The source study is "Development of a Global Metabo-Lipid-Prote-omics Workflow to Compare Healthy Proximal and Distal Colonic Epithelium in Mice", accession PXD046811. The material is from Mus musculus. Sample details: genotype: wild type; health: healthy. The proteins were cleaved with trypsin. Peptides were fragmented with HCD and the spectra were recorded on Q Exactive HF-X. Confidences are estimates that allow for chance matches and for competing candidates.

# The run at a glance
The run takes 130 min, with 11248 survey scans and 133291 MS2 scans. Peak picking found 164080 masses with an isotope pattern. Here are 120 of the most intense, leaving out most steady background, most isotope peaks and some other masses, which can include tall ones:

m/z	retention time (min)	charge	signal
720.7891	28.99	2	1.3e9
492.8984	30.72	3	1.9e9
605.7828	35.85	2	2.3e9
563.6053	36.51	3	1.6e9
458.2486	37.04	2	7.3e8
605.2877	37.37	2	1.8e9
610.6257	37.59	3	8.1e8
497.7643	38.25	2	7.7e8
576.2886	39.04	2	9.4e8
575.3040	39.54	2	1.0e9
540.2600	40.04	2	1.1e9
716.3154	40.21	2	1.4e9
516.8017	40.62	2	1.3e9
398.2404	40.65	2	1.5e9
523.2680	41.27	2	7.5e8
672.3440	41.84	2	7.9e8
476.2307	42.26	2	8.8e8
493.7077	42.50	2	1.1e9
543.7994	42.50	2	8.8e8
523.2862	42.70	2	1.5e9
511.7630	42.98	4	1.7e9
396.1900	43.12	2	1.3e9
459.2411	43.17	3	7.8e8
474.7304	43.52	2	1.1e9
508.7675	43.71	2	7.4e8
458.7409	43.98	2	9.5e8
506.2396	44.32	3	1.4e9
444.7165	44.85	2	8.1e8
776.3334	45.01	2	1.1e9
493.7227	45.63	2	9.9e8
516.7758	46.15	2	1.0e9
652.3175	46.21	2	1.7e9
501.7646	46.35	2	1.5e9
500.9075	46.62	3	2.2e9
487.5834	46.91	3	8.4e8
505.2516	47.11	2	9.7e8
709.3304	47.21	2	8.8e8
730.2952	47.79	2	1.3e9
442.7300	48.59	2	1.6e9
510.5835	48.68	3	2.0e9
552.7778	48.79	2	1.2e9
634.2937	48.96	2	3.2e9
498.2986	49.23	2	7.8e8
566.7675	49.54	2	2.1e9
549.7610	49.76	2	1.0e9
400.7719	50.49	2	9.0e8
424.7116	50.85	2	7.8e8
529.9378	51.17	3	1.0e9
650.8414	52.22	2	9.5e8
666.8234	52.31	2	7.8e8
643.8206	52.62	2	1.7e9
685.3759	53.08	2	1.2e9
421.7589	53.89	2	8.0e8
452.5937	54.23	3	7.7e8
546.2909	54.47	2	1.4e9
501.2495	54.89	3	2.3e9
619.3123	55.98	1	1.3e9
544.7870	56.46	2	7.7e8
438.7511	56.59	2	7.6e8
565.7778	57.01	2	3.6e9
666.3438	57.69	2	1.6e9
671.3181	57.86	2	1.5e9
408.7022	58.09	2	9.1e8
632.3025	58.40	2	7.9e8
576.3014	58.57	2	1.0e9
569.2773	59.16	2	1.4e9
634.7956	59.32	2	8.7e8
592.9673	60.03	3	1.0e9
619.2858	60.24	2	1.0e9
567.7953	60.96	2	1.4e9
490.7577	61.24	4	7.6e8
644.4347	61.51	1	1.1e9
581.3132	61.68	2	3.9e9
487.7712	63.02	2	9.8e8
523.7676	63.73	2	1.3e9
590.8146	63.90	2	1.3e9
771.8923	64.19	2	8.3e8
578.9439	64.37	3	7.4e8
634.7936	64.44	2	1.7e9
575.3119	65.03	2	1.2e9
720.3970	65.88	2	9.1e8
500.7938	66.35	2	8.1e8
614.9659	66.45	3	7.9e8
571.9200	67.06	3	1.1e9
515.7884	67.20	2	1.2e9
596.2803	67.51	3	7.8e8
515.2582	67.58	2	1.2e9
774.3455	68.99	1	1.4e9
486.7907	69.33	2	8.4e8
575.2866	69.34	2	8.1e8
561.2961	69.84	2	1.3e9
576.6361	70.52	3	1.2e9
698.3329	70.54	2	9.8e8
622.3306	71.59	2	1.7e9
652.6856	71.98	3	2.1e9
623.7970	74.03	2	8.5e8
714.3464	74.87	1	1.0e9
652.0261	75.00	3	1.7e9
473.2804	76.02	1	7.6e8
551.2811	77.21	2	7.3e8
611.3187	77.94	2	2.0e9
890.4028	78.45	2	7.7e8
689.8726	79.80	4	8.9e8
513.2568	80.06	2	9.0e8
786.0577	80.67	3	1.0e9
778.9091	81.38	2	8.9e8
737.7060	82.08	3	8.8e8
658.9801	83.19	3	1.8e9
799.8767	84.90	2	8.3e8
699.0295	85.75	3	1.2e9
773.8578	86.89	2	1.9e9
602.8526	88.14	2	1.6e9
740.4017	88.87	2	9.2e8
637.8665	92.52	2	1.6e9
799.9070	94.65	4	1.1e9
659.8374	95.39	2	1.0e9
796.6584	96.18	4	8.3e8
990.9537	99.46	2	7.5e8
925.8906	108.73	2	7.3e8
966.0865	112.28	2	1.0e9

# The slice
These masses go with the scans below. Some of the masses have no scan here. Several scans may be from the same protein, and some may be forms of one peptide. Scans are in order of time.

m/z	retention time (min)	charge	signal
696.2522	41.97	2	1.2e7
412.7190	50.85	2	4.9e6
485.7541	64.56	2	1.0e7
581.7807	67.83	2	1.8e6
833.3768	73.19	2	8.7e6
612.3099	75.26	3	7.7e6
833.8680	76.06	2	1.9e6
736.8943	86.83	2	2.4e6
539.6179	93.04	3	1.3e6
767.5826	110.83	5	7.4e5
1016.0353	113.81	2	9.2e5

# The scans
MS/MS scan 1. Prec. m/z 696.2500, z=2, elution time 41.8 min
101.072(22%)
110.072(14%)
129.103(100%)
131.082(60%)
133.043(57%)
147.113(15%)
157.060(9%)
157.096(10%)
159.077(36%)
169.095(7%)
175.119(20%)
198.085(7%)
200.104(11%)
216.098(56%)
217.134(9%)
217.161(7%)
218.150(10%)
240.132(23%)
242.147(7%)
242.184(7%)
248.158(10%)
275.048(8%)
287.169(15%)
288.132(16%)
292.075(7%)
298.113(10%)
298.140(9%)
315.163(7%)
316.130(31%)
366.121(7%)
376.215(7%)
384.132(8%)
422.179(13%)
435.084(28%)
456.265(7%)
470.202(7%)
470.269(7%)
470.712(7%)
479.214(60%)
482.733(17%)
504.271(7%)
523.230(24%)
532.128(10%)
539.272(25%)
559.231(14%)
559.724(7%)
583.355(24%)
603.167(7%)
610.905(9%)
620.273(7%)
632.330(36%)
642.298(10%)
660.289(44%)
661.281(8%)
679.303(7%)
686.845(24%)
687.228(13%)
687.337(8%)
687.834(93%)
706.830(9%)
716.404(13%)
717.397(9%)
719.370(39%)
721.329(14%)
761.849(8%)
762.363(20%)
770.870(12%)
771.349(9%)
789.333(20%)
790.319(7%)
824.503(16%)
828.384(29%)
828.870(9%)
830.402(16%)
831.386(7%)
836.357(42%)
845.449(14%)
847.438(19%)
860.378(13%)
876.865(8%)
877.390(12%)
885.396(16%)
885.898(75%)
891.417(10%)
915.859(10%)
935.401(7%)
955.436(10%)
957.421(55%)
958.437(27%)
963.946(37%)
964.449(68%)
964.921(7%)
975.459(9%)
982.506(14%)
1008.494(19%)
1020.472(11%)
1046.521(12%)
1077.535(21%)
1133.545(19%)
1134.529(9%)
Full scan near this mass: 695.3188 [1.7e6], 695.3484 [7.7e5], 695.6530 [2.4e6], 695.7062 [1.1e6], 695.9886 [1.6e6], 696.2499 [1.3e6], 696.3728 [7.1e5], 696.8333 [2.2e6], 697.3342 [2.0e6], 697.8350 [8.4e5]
Ions assigned:
| m/z | ion |
|---|---|
| 175.119 | y1 +R |
| 422.179 | y3 +SC(cam) |
| 523.230 | y4 +T |
| 660.289 | y5 +H |
| 789.333 | y6 +E |
| 957.421 | y8 +PA |
| 479.214 | y8++ |
| 559.231 | y9++ +C(cam) |
| 435.084 | b3 +C(pyrocam)MC(cam) |
| 603.167 | b5 +PA |
| 110.072 | imm H |
| 133.043 | imm C(cam) |
Best candidate: C(pyrocam)MC(cam)PAEHTSC(cam)R, probability 0.75

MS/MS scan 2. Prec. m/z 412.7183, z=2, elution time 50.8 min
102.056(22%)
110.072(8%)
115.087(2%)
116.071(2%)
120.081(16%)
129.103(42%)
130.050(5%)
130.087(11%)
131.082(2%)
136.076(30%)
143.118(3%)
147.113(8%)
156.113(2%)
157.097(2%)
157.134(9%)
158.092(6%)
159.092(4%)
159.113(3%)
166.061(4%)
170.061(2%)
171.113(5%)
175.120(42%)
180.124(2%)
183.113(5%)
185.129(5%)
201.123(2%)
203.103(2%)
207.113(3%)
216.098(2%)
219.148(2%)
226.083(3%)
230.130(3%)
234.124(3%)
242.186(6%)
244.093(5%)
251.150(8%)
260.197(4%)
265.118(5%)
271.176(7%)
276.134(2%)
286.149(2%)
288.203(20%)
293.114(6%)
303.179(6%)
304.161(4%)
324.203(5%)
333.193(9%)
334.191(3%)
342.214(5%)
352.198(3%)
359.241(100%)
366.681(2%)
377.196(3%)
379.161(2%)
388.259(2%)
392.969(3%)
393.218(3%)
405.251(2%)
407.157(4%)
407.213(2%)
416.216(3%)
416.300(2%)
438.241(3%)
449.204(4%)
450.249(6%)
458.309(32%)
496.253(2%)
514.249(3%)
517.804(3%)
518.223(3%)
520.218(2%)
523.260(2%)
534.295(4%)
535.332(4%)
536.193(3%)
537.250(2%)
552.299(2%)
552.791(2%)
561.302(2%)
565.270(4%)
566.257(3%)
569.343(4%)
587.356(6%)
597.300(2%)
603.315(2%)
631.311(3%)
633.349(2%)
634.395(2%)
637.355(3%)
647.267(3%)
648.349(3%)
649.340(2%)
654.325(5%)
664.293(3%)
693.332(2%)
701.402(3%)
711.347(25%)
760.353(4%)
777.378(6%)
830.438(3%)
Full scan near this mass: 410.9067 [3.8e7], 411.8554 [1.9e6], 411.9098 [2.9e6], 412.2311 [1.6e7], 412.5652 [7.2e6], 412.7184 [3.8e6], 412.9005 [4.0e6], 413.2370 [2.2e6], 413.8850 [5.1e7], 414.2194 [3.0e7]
Ions assigned:
| m/z | ion |
|---|---|
| 147.113 | y1 +K |
| 333.193 | y2 +W |
| 496.253 | y3 +Y |
| 597.300 | y4 +T |
| 654.325 | y5 +G |
| 711.347 | y6 +G |
| 171.113 | b2 +IG |
| 129.103 | y1-H2O |
| 130.087 | y1-NH3 |
| 693.332 | y6-H2O |
| 143.118 | a2 |
| 136.076 | imm Y |
| 159.092 | imm W |
Best candidate: IGGTYWK, probability 0.99

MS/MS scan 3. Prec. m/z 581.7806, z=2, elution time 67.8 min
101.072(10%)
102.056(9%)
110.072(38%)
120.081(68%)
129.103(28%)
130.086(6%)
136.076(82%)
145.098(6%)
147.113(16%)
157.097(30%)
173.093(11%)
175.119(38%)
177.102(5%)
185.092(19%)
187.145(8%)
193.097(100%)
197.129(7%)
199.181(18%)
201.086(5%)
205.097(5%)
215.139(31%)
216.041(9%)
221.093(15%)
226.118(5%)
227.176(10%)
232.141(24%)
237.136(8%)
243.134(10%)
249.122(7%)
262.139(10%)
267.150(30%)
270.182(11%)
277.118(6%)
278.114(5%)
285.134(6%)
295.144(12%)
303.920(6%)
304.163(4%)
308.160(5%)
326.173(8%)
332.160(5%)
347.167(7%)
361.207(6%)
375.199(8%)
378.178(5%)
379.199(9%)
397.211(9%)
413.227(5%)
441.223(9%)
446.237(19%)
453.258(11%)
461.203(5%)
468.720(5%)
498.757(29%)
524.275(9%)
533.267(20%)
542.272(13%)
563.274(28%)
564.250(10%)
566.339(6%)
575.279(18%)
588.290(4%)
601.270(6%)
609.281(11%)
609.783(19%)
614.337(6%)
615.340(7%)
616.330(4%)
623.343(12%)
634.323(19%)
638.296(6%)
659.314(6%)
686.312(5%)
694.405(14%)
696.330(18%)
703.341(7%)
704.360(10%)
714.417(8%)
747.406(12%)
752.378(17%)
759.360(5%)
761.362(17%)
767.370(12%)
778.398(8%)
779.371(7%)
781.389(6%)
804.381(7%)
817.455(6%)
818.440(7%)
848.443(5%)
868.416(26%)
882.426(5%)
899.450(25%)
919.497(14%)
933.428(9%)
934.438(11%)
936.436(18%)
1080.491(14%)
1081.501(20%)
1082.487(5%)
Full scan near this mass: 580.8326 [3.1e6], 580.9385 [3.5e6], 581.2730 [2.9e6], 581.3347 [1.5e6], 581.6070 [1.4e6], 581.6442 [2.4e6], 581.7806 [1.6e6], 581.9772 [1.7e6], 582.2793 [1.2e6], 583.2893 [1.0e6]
Ions assigned:
| m/z | ion |
|---|---|
| 175.119 | y1 +R |
| 232.141 | y2 +G |
| 347.167 | y3 +N(deam) |
| 446.237 | y4 +V |
| 533.267 | y5 +S |
| 696.330 | y6 +Y |
| 767.370 | y7 +A |
| 868.416 | y8 +T |
| 295.144 | b2 +FF |
| 378.178 | b3-H2O |
| 267.150 | a2 |
| 120.081 | imm F |
| 136.076 | imm Y |
Best candidate: FFTAYSVN(deam)GR, probability 0.99

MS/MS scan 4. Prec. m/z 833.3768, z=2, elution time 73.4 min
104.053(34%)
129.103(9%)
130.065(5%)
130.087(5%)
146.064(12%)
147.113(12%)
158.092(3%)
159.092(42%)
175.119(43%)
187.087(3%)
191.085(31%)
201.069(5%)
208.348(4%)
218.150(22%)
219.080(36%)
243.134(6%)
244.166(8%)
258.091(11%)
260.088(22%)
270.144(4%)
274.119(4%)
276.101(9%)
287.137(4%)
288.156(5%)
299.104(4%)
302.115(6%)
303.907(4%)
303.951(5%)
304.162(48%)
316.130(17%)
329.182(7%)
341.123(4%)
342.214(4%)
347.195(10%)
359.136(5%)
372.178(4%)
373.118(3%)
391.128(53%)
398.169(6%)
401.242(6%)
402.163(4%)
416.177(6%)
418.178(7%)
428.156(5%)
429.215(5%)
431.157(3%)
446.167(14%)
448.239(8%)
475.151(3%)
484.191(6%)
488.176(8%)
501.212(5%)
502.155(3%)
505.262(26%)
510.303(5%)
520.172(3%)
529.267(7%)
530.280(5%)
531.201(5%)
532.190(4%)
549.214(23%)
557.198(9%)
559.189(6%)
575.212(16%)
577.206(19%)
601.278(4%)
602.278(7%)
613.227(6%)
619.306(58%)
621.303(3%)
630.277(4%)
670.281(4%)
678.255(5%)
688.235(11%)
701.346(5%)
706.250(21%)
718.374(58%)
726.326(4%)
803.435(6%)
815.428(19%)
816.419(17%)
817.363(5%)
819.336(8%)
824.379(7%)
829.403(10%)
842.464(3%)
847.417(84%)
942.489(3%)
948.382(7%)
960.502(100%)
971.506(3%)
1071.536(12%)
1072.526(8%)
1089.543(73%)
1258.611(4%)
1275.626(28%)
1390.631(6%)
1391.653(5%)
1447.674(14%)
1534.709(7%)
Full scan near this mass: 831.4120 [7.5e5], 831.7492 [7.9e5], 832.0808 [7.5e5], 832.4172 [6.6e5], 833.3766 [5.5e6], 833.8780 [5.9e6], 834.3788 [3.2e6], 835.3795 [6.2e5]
Ions assigned:
| m/z | ion |
|---|---|
| 147.113 | y1 +K |
| 218.150 | y2 +A |
| 347.195 | y3 +E |
| 448.239 | y4 +T |
| 505.262 | y5 +G |
| 619.306 | y6 +N |
| 718.374 | y7 +V |
| 847.417 | y8 +E |
| 960.502 | y9 +L |
| 1089.543 | y10 +E |
| 1275.626 | y11 +W |
| 1447.674 | y13 +GD |
| 1534.709 | y14 +S |
| 219.080 | b2 +MS |
| 276.101 | b3 +G |
| 391.128 | b4 +D |
| 577.206 | b5 +W |
| 706.250 | b6 +E |
| 819.336 | b7 +L |
| 948.382 | b8 +E |
| 129.103 | y1-H2O |
| 130.087 | y1-NH3 |
| 329.182 | y3-H2O |
| 602.278 | y6-NH3 |
| 701.346 | y7-NH3 |
| 829.403 | y8-H2O |
| 942.489 | y9-H2O |
| 1071.536 | y10-H2O |
| 1072.526 | y10-NH3 |
| 201.069 | b2-H2O |
| 258.091 | b3-H2O |
| 373.118 | b4-H2O |
| 688.235 | b6-H2O |
| 191.085 | a2 |
| 549.214 | a5 |
| 678.255 | a6 |
| 243.134 | internal EL |
| 260.088 | internal SGD |
| 274.119 | internal DW-CO |
| 302.115 | internal DW |
| 316.130 | internal WE |
| 359.136 | internal GDW |
| 372.178 | internal ELE |
| 402.163 | internal NGTE |
| 429.215 | internal WEL |
| 431.157 | internal DWE |
| 446.167 | internal SGDW |
| 488.176 | internal GDWE |
| 104.053 | imm M |
| 159.092 | imm W |
Best candidate: MSGDWELEVNGTEAK, probability 0.99

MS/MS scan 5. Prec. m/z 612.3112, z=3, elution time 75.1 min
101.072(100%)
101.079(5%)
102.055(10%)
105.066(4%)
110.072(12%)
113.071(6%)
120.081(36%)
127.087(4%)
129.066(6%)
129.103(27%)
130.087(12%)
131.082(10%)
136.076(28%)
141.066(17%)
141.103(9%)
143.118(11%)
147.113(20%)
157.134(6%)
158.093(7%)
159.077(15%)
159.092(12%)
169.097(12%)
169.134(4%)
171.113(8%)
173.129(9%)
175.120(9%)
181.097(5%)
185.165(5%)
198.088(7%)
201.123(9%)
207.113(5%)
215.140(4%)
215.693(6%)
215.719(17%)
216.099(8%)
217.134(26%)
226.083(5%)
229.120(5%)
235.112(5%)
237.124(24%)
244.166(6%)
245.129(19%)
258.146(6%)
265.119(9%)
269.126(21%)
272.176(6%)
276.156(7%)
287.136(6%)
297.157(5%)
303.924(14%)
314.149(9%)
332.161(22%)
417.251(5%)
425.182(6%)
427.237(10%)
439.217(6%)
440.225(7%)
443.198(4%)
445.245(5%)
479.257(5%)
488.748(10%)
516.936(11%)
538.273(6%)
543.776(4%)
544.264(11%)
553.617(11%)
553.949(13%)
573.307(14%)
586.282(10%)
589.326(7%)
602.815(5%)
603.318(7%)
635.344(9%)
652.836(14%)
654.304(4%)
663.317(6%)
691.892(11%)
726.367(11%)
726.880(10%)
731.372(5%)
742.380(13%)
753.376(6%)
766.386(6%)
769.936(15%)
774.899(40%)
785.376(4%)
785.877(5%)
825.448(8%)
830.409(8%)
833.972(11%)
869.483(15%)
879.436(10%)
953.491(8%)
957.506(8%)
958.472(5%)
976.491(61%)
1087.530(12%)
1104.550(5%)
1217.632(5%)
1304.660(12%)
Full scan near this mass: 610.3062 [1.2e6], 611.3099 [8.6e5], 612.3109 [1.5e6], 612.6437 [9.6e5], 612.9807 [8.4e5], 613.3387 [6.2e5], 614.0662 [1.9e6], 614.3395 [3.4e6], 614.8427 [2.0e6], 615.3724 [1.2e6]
Ions assigned:
| m/z | ion |
|---|---|
| 147.113 | y1 +K |
| 276.156 | y2 +E |
| 439.217 | y3 +Y |
| 586.282 | y4 +F |
| 742.380 | y6 +GV |
| 879.436 | y7 +H |
| 440.225 | y7++ |
| 976.491 | y8 +P |
| 488.748 | y8++ |
| 1104.550 | y9 +Q |
| 1217.632 | y10 +I |
| 1304.660 | y11 +S |
| 652.836 | y11++ |
| 726.367 | y12++ +F |
| 774.899 | y13++ +P |
| 516.936 | y13+++ |
| 159.077 | b2 +AS |
| 287.136 | b3 +Q |
| 731.372 | b7 |
| 129.103 | y1-H2O |
| 130.087 | y1-NH3 |
| 258.146 | y2-H2O |
| 958.472 | y8-H2O |
| 1087.530 | y9-NH3 |
| 543.776 | y9-H2O++ |
| 544.264 | y9-NH3++ |
| 766.386 | y13-NH3++ |
| 830.409 | y14-NH3++ |
| 141.066 | b2-H2O |
| 269.126 | b3-H2O |
| 538.273 | b10-H2O++ |
| 131.082 | a2 |
| 314.149 | internal PFS-H2O |
| 332.161 | internal PFS |
| 445.245 | internal PFSI |
| 573.307 | internal PFSIQ |
| 101.072 | imm Q |
| 102.055 | imm E |
| 110.072 | imm H |
| 120.081 | imm F |
| 136.076 | imm Y |
Best candidate: ASQPFSIQPHGVFYEK, probability 0.99

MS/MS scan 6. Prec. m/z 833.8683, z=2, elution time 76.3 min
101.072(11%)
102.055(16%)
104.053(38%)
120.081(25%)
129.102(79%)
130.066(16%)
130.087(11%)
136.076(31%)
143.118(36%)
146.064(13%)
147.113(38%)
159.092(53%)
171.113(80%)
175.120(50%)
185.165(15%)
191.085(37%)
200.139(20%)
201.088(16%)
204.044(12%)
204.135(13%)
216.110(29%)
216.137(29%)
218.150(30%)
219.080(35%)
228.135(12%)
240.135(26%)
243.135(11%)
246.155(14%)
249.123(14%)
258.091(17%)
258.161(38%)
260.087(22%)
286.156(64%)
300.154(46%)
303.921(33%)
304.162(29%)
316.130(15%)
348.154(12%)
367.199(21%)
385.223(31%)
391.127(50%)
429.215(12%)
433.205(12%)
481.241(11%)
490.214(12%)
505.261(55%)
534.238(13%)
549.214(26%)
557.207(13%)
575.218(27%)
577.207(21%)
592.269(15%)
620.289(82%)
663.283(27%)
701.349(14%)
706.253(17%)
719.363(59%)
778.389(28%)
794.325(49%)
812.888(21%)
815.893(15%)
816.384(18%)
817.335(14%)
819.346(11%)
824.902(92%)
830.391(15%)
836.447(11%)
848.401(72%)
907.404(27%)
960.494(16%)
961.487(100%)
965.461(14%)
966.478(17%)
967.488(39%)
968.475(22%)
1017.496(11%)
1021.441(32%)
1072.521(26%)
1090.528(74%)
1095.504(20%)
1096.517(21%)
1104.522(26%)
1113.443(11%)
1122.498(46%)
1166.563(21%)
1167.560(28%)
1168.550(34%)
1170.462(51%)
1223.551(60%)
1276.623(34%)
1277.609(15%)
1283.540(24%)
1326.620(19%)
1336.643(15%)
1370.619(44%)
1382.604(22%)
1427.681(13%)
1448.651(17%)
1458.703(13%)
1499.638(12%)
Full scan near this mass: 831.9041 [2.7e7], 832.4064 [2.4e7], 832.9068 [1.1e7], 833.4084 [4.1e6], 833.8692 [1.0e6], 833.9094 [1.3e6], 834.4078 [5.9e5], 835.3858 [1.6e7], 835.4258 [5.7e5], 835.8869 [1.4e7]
Compared with scan 4, the neutral mass is about 0.98 Da heavier. Shared peaks include scan 4's b2, b4, b5, b6, b7, y1, y2 and y5. Shifted by that mass: that scan's y6 to 620.289, y7 to 719.363, y8 to 848.401, y9 to 961.487, y10 to 1090.528.
Ions assigned:
| m/z | ion |
|---|---|
| 147.113 | y1 +K |
| 218.150 | y2 +A |
| 505.261 | y5 +GTE |
| 620.289 | y6 +N(deam) |
| 719.363 | y7 +V |
| 848.401 | y8 +E |
| 961.487 | y9 +L |
| 481.241 | y9++ |
| 1090.528 | y10 +E |
| 1276.623 | y11 +W |
| 1448.651 | y13 +GD |
| 219.080 | b2 +MS |
| 391.127 | b4 +GD |
| 577.207 | b5 +W |
| 706.253 | b6 +E |
| 819.346 | b7 +L |
| 129.102 | y1-H2O |
| 130.087 | y1-NH3 |
| 200.139 | y2-H2O |
| 701.349 | y7-H2O |
| 830.391 | y8-H2O |
| 1072.521 | y10-H2O |
| 258.091 | b3-H2O |
| 191.085 | a2 |
| 549.214 | a5 |
| 260.087 | internal SGD |
| 429.215 | internal WEL |
| 102.055 | imm E |
| 104.053 | imm M |
| 159.092 | imm W |
Best candidate: MSGDWELEVN(deam)GTEAK, probability 0.99

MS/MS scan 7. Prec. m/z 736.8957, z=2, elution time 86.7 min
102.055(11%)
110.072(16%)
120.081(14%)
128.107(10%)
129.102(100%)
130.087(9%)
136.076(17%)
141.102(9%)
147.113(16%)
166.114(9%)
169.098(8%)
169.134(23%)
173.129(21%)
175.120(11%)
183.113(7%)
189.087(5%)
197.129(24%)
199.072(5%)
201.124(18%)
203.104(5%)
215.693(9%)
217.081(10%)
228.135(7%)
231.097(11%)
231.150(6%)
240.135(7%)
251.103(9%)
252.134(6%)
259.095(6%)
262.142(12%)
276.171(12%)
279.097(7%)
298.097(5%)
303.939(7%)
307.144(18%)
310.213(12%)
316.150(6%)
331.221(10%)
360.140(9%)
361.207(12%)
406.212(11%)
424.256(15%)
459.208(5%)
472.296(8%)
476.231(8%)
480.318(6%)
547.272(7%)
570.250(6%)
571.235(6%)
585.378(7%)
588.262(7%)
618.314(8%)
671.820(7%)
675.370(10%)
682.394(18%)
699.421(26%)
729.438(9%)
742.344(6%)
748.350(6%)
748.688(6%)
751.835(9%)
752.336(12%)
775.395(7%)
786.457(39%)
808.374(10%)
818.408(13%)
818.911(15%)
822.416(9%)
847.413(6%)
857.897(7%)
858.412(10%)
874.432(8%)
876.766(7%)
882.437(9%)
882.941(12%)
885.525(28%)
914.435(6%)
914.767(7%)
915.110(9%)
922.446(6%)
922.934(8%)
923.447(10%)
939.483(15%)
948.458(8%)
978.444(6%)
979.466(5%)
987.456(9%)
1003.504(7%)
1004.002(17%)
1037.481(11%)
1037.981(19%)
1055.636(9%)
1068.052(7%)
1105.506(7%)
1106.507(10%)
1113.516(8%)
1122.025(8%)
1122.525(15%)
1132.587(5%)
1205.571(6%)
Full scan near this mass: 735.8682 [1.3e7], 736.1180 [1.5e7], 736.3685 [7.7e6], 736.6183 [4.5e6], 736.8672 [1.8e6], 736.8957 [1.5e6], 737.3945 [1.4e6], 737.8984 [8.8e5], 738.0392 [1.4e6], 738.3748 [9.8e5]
Ions assigned:
| m/z | ion |
|---|---|
| 147.113 | y1 +K |
| 307.144 | y2 +C(cam) |
| 406.212 | y3 +V |
| 729.438 | y6 +PLL |
| 786.457 | y7 +G |
| 885.525 | y8 +V |
| 1055.636 | y10 +GL |
| 217.081 | b2 +DT |
| 588.262 | b6 |
| 129.102 | y1-H2O |
| 130.087 | y1-NH3 |
| 199.072 | b2-H2O |
| 570.250 | b6-H2O |
| 571.235 | b6-NH3 |
| 189.087 | a2 |
Best candidate: DTNSGLVGPLLVC(cam)K, probability 0.99
Probably mixed in: KFPVLNPATEEVIC(cam)HVEEGDKADVDK, charge 4, m/z 735.62; its peaks: y2 262.142, b2 276.171, y3 361.207, b4 472.296, y5 547.272, b5 585.378, y6 675.370, b6 699.421, y8 847.413, y10 1105.506

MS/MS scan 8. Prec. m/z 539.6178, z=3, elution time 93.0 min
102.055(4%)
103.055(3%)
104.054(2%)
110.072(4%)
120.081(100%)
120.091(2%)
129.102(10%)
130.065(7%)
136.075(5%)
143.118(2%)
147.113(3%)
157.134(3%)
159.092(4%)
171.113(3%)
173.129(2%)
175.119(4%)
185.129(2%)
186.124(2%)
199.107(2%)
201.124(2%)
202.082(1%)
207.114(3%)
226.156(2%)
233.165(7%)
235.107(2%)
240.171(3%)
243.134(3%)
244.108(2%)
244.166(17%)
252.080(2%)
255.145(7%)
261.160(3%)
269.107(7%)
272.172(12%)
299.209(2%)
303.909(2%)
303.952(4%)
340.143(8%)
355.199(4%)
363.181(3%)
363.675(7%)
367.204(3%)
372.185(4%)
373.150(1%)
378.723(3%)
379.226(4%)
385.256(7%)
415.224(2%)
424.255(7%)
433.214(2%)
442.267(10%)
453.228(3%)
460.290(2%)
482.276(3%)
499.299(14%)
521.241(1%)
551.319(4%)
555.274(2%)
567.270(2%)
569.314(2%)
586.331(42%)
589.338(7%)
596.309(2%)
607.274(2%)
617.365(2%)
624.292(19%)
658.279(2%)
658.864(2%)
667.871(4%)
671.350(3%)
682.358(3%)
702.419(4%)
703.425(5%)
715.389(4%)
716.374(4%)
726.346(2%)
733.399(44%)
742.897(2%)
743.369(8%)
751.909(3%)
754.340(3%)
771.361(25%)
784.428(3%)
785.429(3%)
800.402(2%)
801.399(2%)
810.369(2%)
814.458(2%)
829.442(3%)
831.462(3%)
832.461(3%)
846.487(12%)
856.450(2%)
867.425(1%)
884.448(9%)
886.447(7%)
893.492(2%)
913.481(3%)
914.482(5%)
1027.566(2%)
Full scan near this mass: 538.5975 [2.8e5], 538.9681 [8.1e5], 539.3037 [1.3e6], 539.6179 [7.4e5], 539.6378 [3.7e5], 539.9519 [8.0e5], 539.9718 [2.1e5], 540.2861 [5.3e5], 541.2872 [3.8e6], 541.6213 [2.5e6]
Ions assigned:
| m/z | ion |
|---|---|
| 175.119 | y1 +R |
| 272.172 | y2 +P |
| 385.256 | y3 +L |
| 499.299 | y4 +N |
| 586.331 | y5 +S |
| 733.399 | y6 +F |
| 367.204 | y6++ |
| 846.487 | y7 +L |
| 269.107 | b2 +MH |
| 340.143 | b3 +A |
| 453.228 | b4 +I |
| 567.270 | b5 +N |
| 624.292 | b6 +G |
| 771.361 | b7 +F |
| 884.448 | b8 +L |
| 255.145 | y2-NH3 |
| 482.276 | y4-NH3 |
| 715.389 | y6-H2O |
| 716.374 | y6-NH3 |
| 754.340 | b7-NH3 |
| 867.425 | b8-NH3 |
| 743.369 | a7 |
| 856.450 | a8 |
| 157.134 | internal AI-CO |
| 185.129 | internal AI |
| 202.082 | internal SN |
| 207.114 | internal FS-CO |
| 233.165 | internal FL-CO |
| 235.107 | internal FS |
| 261.160 | internal FL |
| 104.054 | imm M |
| 110.072 | imm H |
| 120.081 | imm F |
Best candidate: MHAINGFLFSNLPR, probability 0.99
Probably mixed in: IGKLEGWELFPTPK, charge 3, m/z 538.97; its peaks: y1 147.113, b2 171.113, y2 244.166, b3 299.209, y4 442.267, y5 589.338, y6 702.419, y7 831.462, b8 913.481

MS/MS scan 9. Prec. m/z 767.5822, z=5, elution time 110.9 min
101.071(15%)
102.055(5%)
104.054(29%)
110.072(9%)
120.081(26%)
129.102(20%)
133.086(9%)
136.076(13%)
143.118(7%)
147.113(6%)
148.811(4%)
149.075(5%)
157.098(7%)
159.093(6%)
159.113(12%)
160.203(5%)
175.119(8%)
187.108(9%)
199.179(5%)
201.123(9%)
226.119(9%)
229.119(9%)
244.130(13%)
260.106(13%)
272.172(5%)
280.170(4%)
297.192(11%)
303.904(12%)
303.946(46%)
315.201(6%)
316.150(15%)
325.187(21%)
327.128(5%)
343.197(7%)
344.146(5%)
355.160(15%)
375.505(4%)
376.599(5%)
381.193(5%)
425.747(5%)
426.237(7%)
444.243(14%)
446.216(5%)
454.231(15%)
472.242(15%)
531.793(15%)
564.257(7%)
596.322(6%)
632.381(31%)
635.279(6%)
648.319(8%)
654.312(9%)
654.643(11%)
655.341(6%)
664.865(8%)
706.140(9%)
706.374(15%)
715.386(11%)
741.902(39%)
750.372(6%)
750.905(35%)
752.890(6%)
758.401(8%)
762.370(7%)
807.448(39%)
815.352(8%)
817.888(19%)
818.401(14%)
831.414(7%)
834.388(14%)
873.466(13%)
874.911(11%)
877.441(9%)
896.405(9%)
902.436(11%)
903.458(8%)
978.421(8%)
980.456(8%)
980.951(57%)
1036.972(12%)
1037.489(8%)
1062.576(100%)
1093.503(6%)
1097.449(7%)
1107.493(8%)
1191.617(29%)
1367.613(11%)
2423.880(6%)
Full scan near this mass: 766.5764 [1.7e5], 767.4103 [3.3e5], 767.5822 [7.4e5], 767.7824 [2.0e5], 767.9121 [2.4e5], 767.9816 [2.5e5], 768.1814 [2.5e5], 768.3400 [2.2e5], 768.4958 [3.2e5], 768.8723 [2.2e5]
Ions assigned:
| m/z | ion |
|---|---|
| 175.119 | y1 +R |
| 815.352 | y7 |
| 978.421 | y8 +Y |
| 1367.613 | y11 +FEI |
| 817.888 | y14++ +PGI |
| 874.911 | y15++ +N |
| 980.951 | y17++ +PD |
| 664.865 | b12++ |
| 715.386 | b13++ +T |
| 750.905 | b14++ +A |
| 807.448 | b15++ +I |
| 706.374 | b13-H2O++ |
| 741.902 | b14-H2O++ |
| 327.128 | internal PDN |
| 101.071 | imm Q |
| 102.055 | imm E |
| 104.054 | imm M |
| 110.072 | imm H |
| 120.081 | imm F |
| 136.076 | imm Y |
Best candidate: KGAVMLFPHTFVTAIMQPDNPGIFEIYC(cam)QAGSHR isolated at M+1, probability 0.85

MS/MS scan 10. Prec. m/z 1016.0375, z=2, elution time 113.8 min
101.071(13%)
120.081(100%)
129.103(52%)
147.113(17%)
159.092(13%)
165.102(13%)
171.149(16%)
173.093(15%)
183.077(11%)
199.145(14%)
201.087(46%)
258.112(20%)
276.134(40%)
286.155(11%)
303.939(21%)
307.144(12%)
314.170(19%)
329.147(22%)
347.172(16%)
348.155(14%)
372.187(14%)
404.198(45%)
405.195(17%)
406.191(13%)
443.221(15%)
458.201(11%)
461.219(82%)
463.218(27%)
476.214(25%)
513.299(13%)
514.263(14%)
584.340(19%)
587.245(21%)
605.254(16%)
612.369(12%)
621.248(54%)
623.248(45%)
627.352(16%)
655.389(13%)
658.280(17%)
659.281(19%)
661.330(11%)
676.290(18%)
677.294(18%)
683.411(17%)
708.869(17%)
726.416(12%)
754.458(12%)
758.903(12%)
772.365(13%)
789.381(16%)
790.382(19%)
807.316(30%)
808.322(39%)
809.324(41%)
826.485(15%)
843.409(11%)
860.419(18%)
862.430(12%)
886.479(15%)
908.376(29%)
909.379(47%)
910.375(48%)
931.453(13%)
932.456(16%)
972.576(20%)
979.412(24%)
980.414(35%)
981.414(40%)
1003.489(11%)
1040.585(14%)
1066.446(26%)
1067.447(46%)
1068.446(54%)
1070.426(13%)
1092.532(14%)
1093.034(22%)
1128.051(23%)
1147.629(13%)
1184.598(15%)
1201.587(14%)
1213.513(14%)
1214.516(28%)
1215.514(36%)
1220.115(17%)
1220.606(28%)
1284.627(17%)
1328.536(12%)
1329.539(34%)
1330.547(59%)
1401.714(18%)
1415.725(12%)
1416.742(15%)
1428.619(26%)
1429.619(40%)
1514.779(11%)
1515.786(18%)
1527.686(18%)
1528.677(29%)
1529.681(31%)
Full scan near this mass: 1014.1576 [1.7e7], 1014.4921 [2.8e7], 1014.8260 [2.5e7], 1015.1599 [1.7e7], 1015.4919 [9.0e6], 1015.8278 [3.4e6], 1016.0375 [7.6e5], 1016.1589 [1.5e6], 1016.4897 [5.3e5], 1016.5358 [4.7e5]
Ions assigned:
| m/z | ion |
|---|---|
| 886.479 | y7 |
| 1201.587 | y10 +DEA |
| 1401.714 | y12 +TV |
| 1514.779 | y13 +L |
| 159.092 | imm W |
| 1515.786 | y13 isotope |
Best candidate: MGTLLLTVDEAPLSVEWR isolated at M+1, probability 0.50

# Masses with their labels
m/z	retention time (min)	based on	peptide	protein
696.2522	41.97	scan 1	C(pyrocam)MC(cam)PAEHTSC(cam)R (uncertain)	Fbln5, if the peptide is right
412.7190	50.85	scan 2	IGGTYWK	Heph
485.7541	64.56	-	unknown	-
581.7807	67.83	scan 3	FFTAYSVN(deam)GR	Clca4a
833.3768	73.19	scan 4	MSGDWELEVNGTEAK	C1qbp
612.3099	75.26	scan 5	ASQPFSIQPHGVFYEK	Heph
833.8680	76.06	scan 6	MSGDWELEVN(deam)GTEAK	C1qbp
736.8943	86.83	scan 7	DTNSGLVGPLLVC(cam)K	Heph
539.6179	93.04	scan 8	MHAINGFLFSNLPR	Heph
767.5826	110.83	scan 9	KGAVMLFPHTFVTAIMQPDNPGIFEIYC(cam)QAGSHR isolated at M+1	Heph
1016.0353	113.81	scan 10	MGTLLLTVDEAPLSVEWR isolated at M+1 (uncertain)	Rabggta, if the peptide is right

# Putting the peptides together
- Scans 2, 5, 7, 8 and 9: 5 peptides of Hephaestin (Heph, Q9Z0Z4). These scans cover residues 424-430, 476-491, 547-560, 619-632 and 671-704 of its 1157 residues.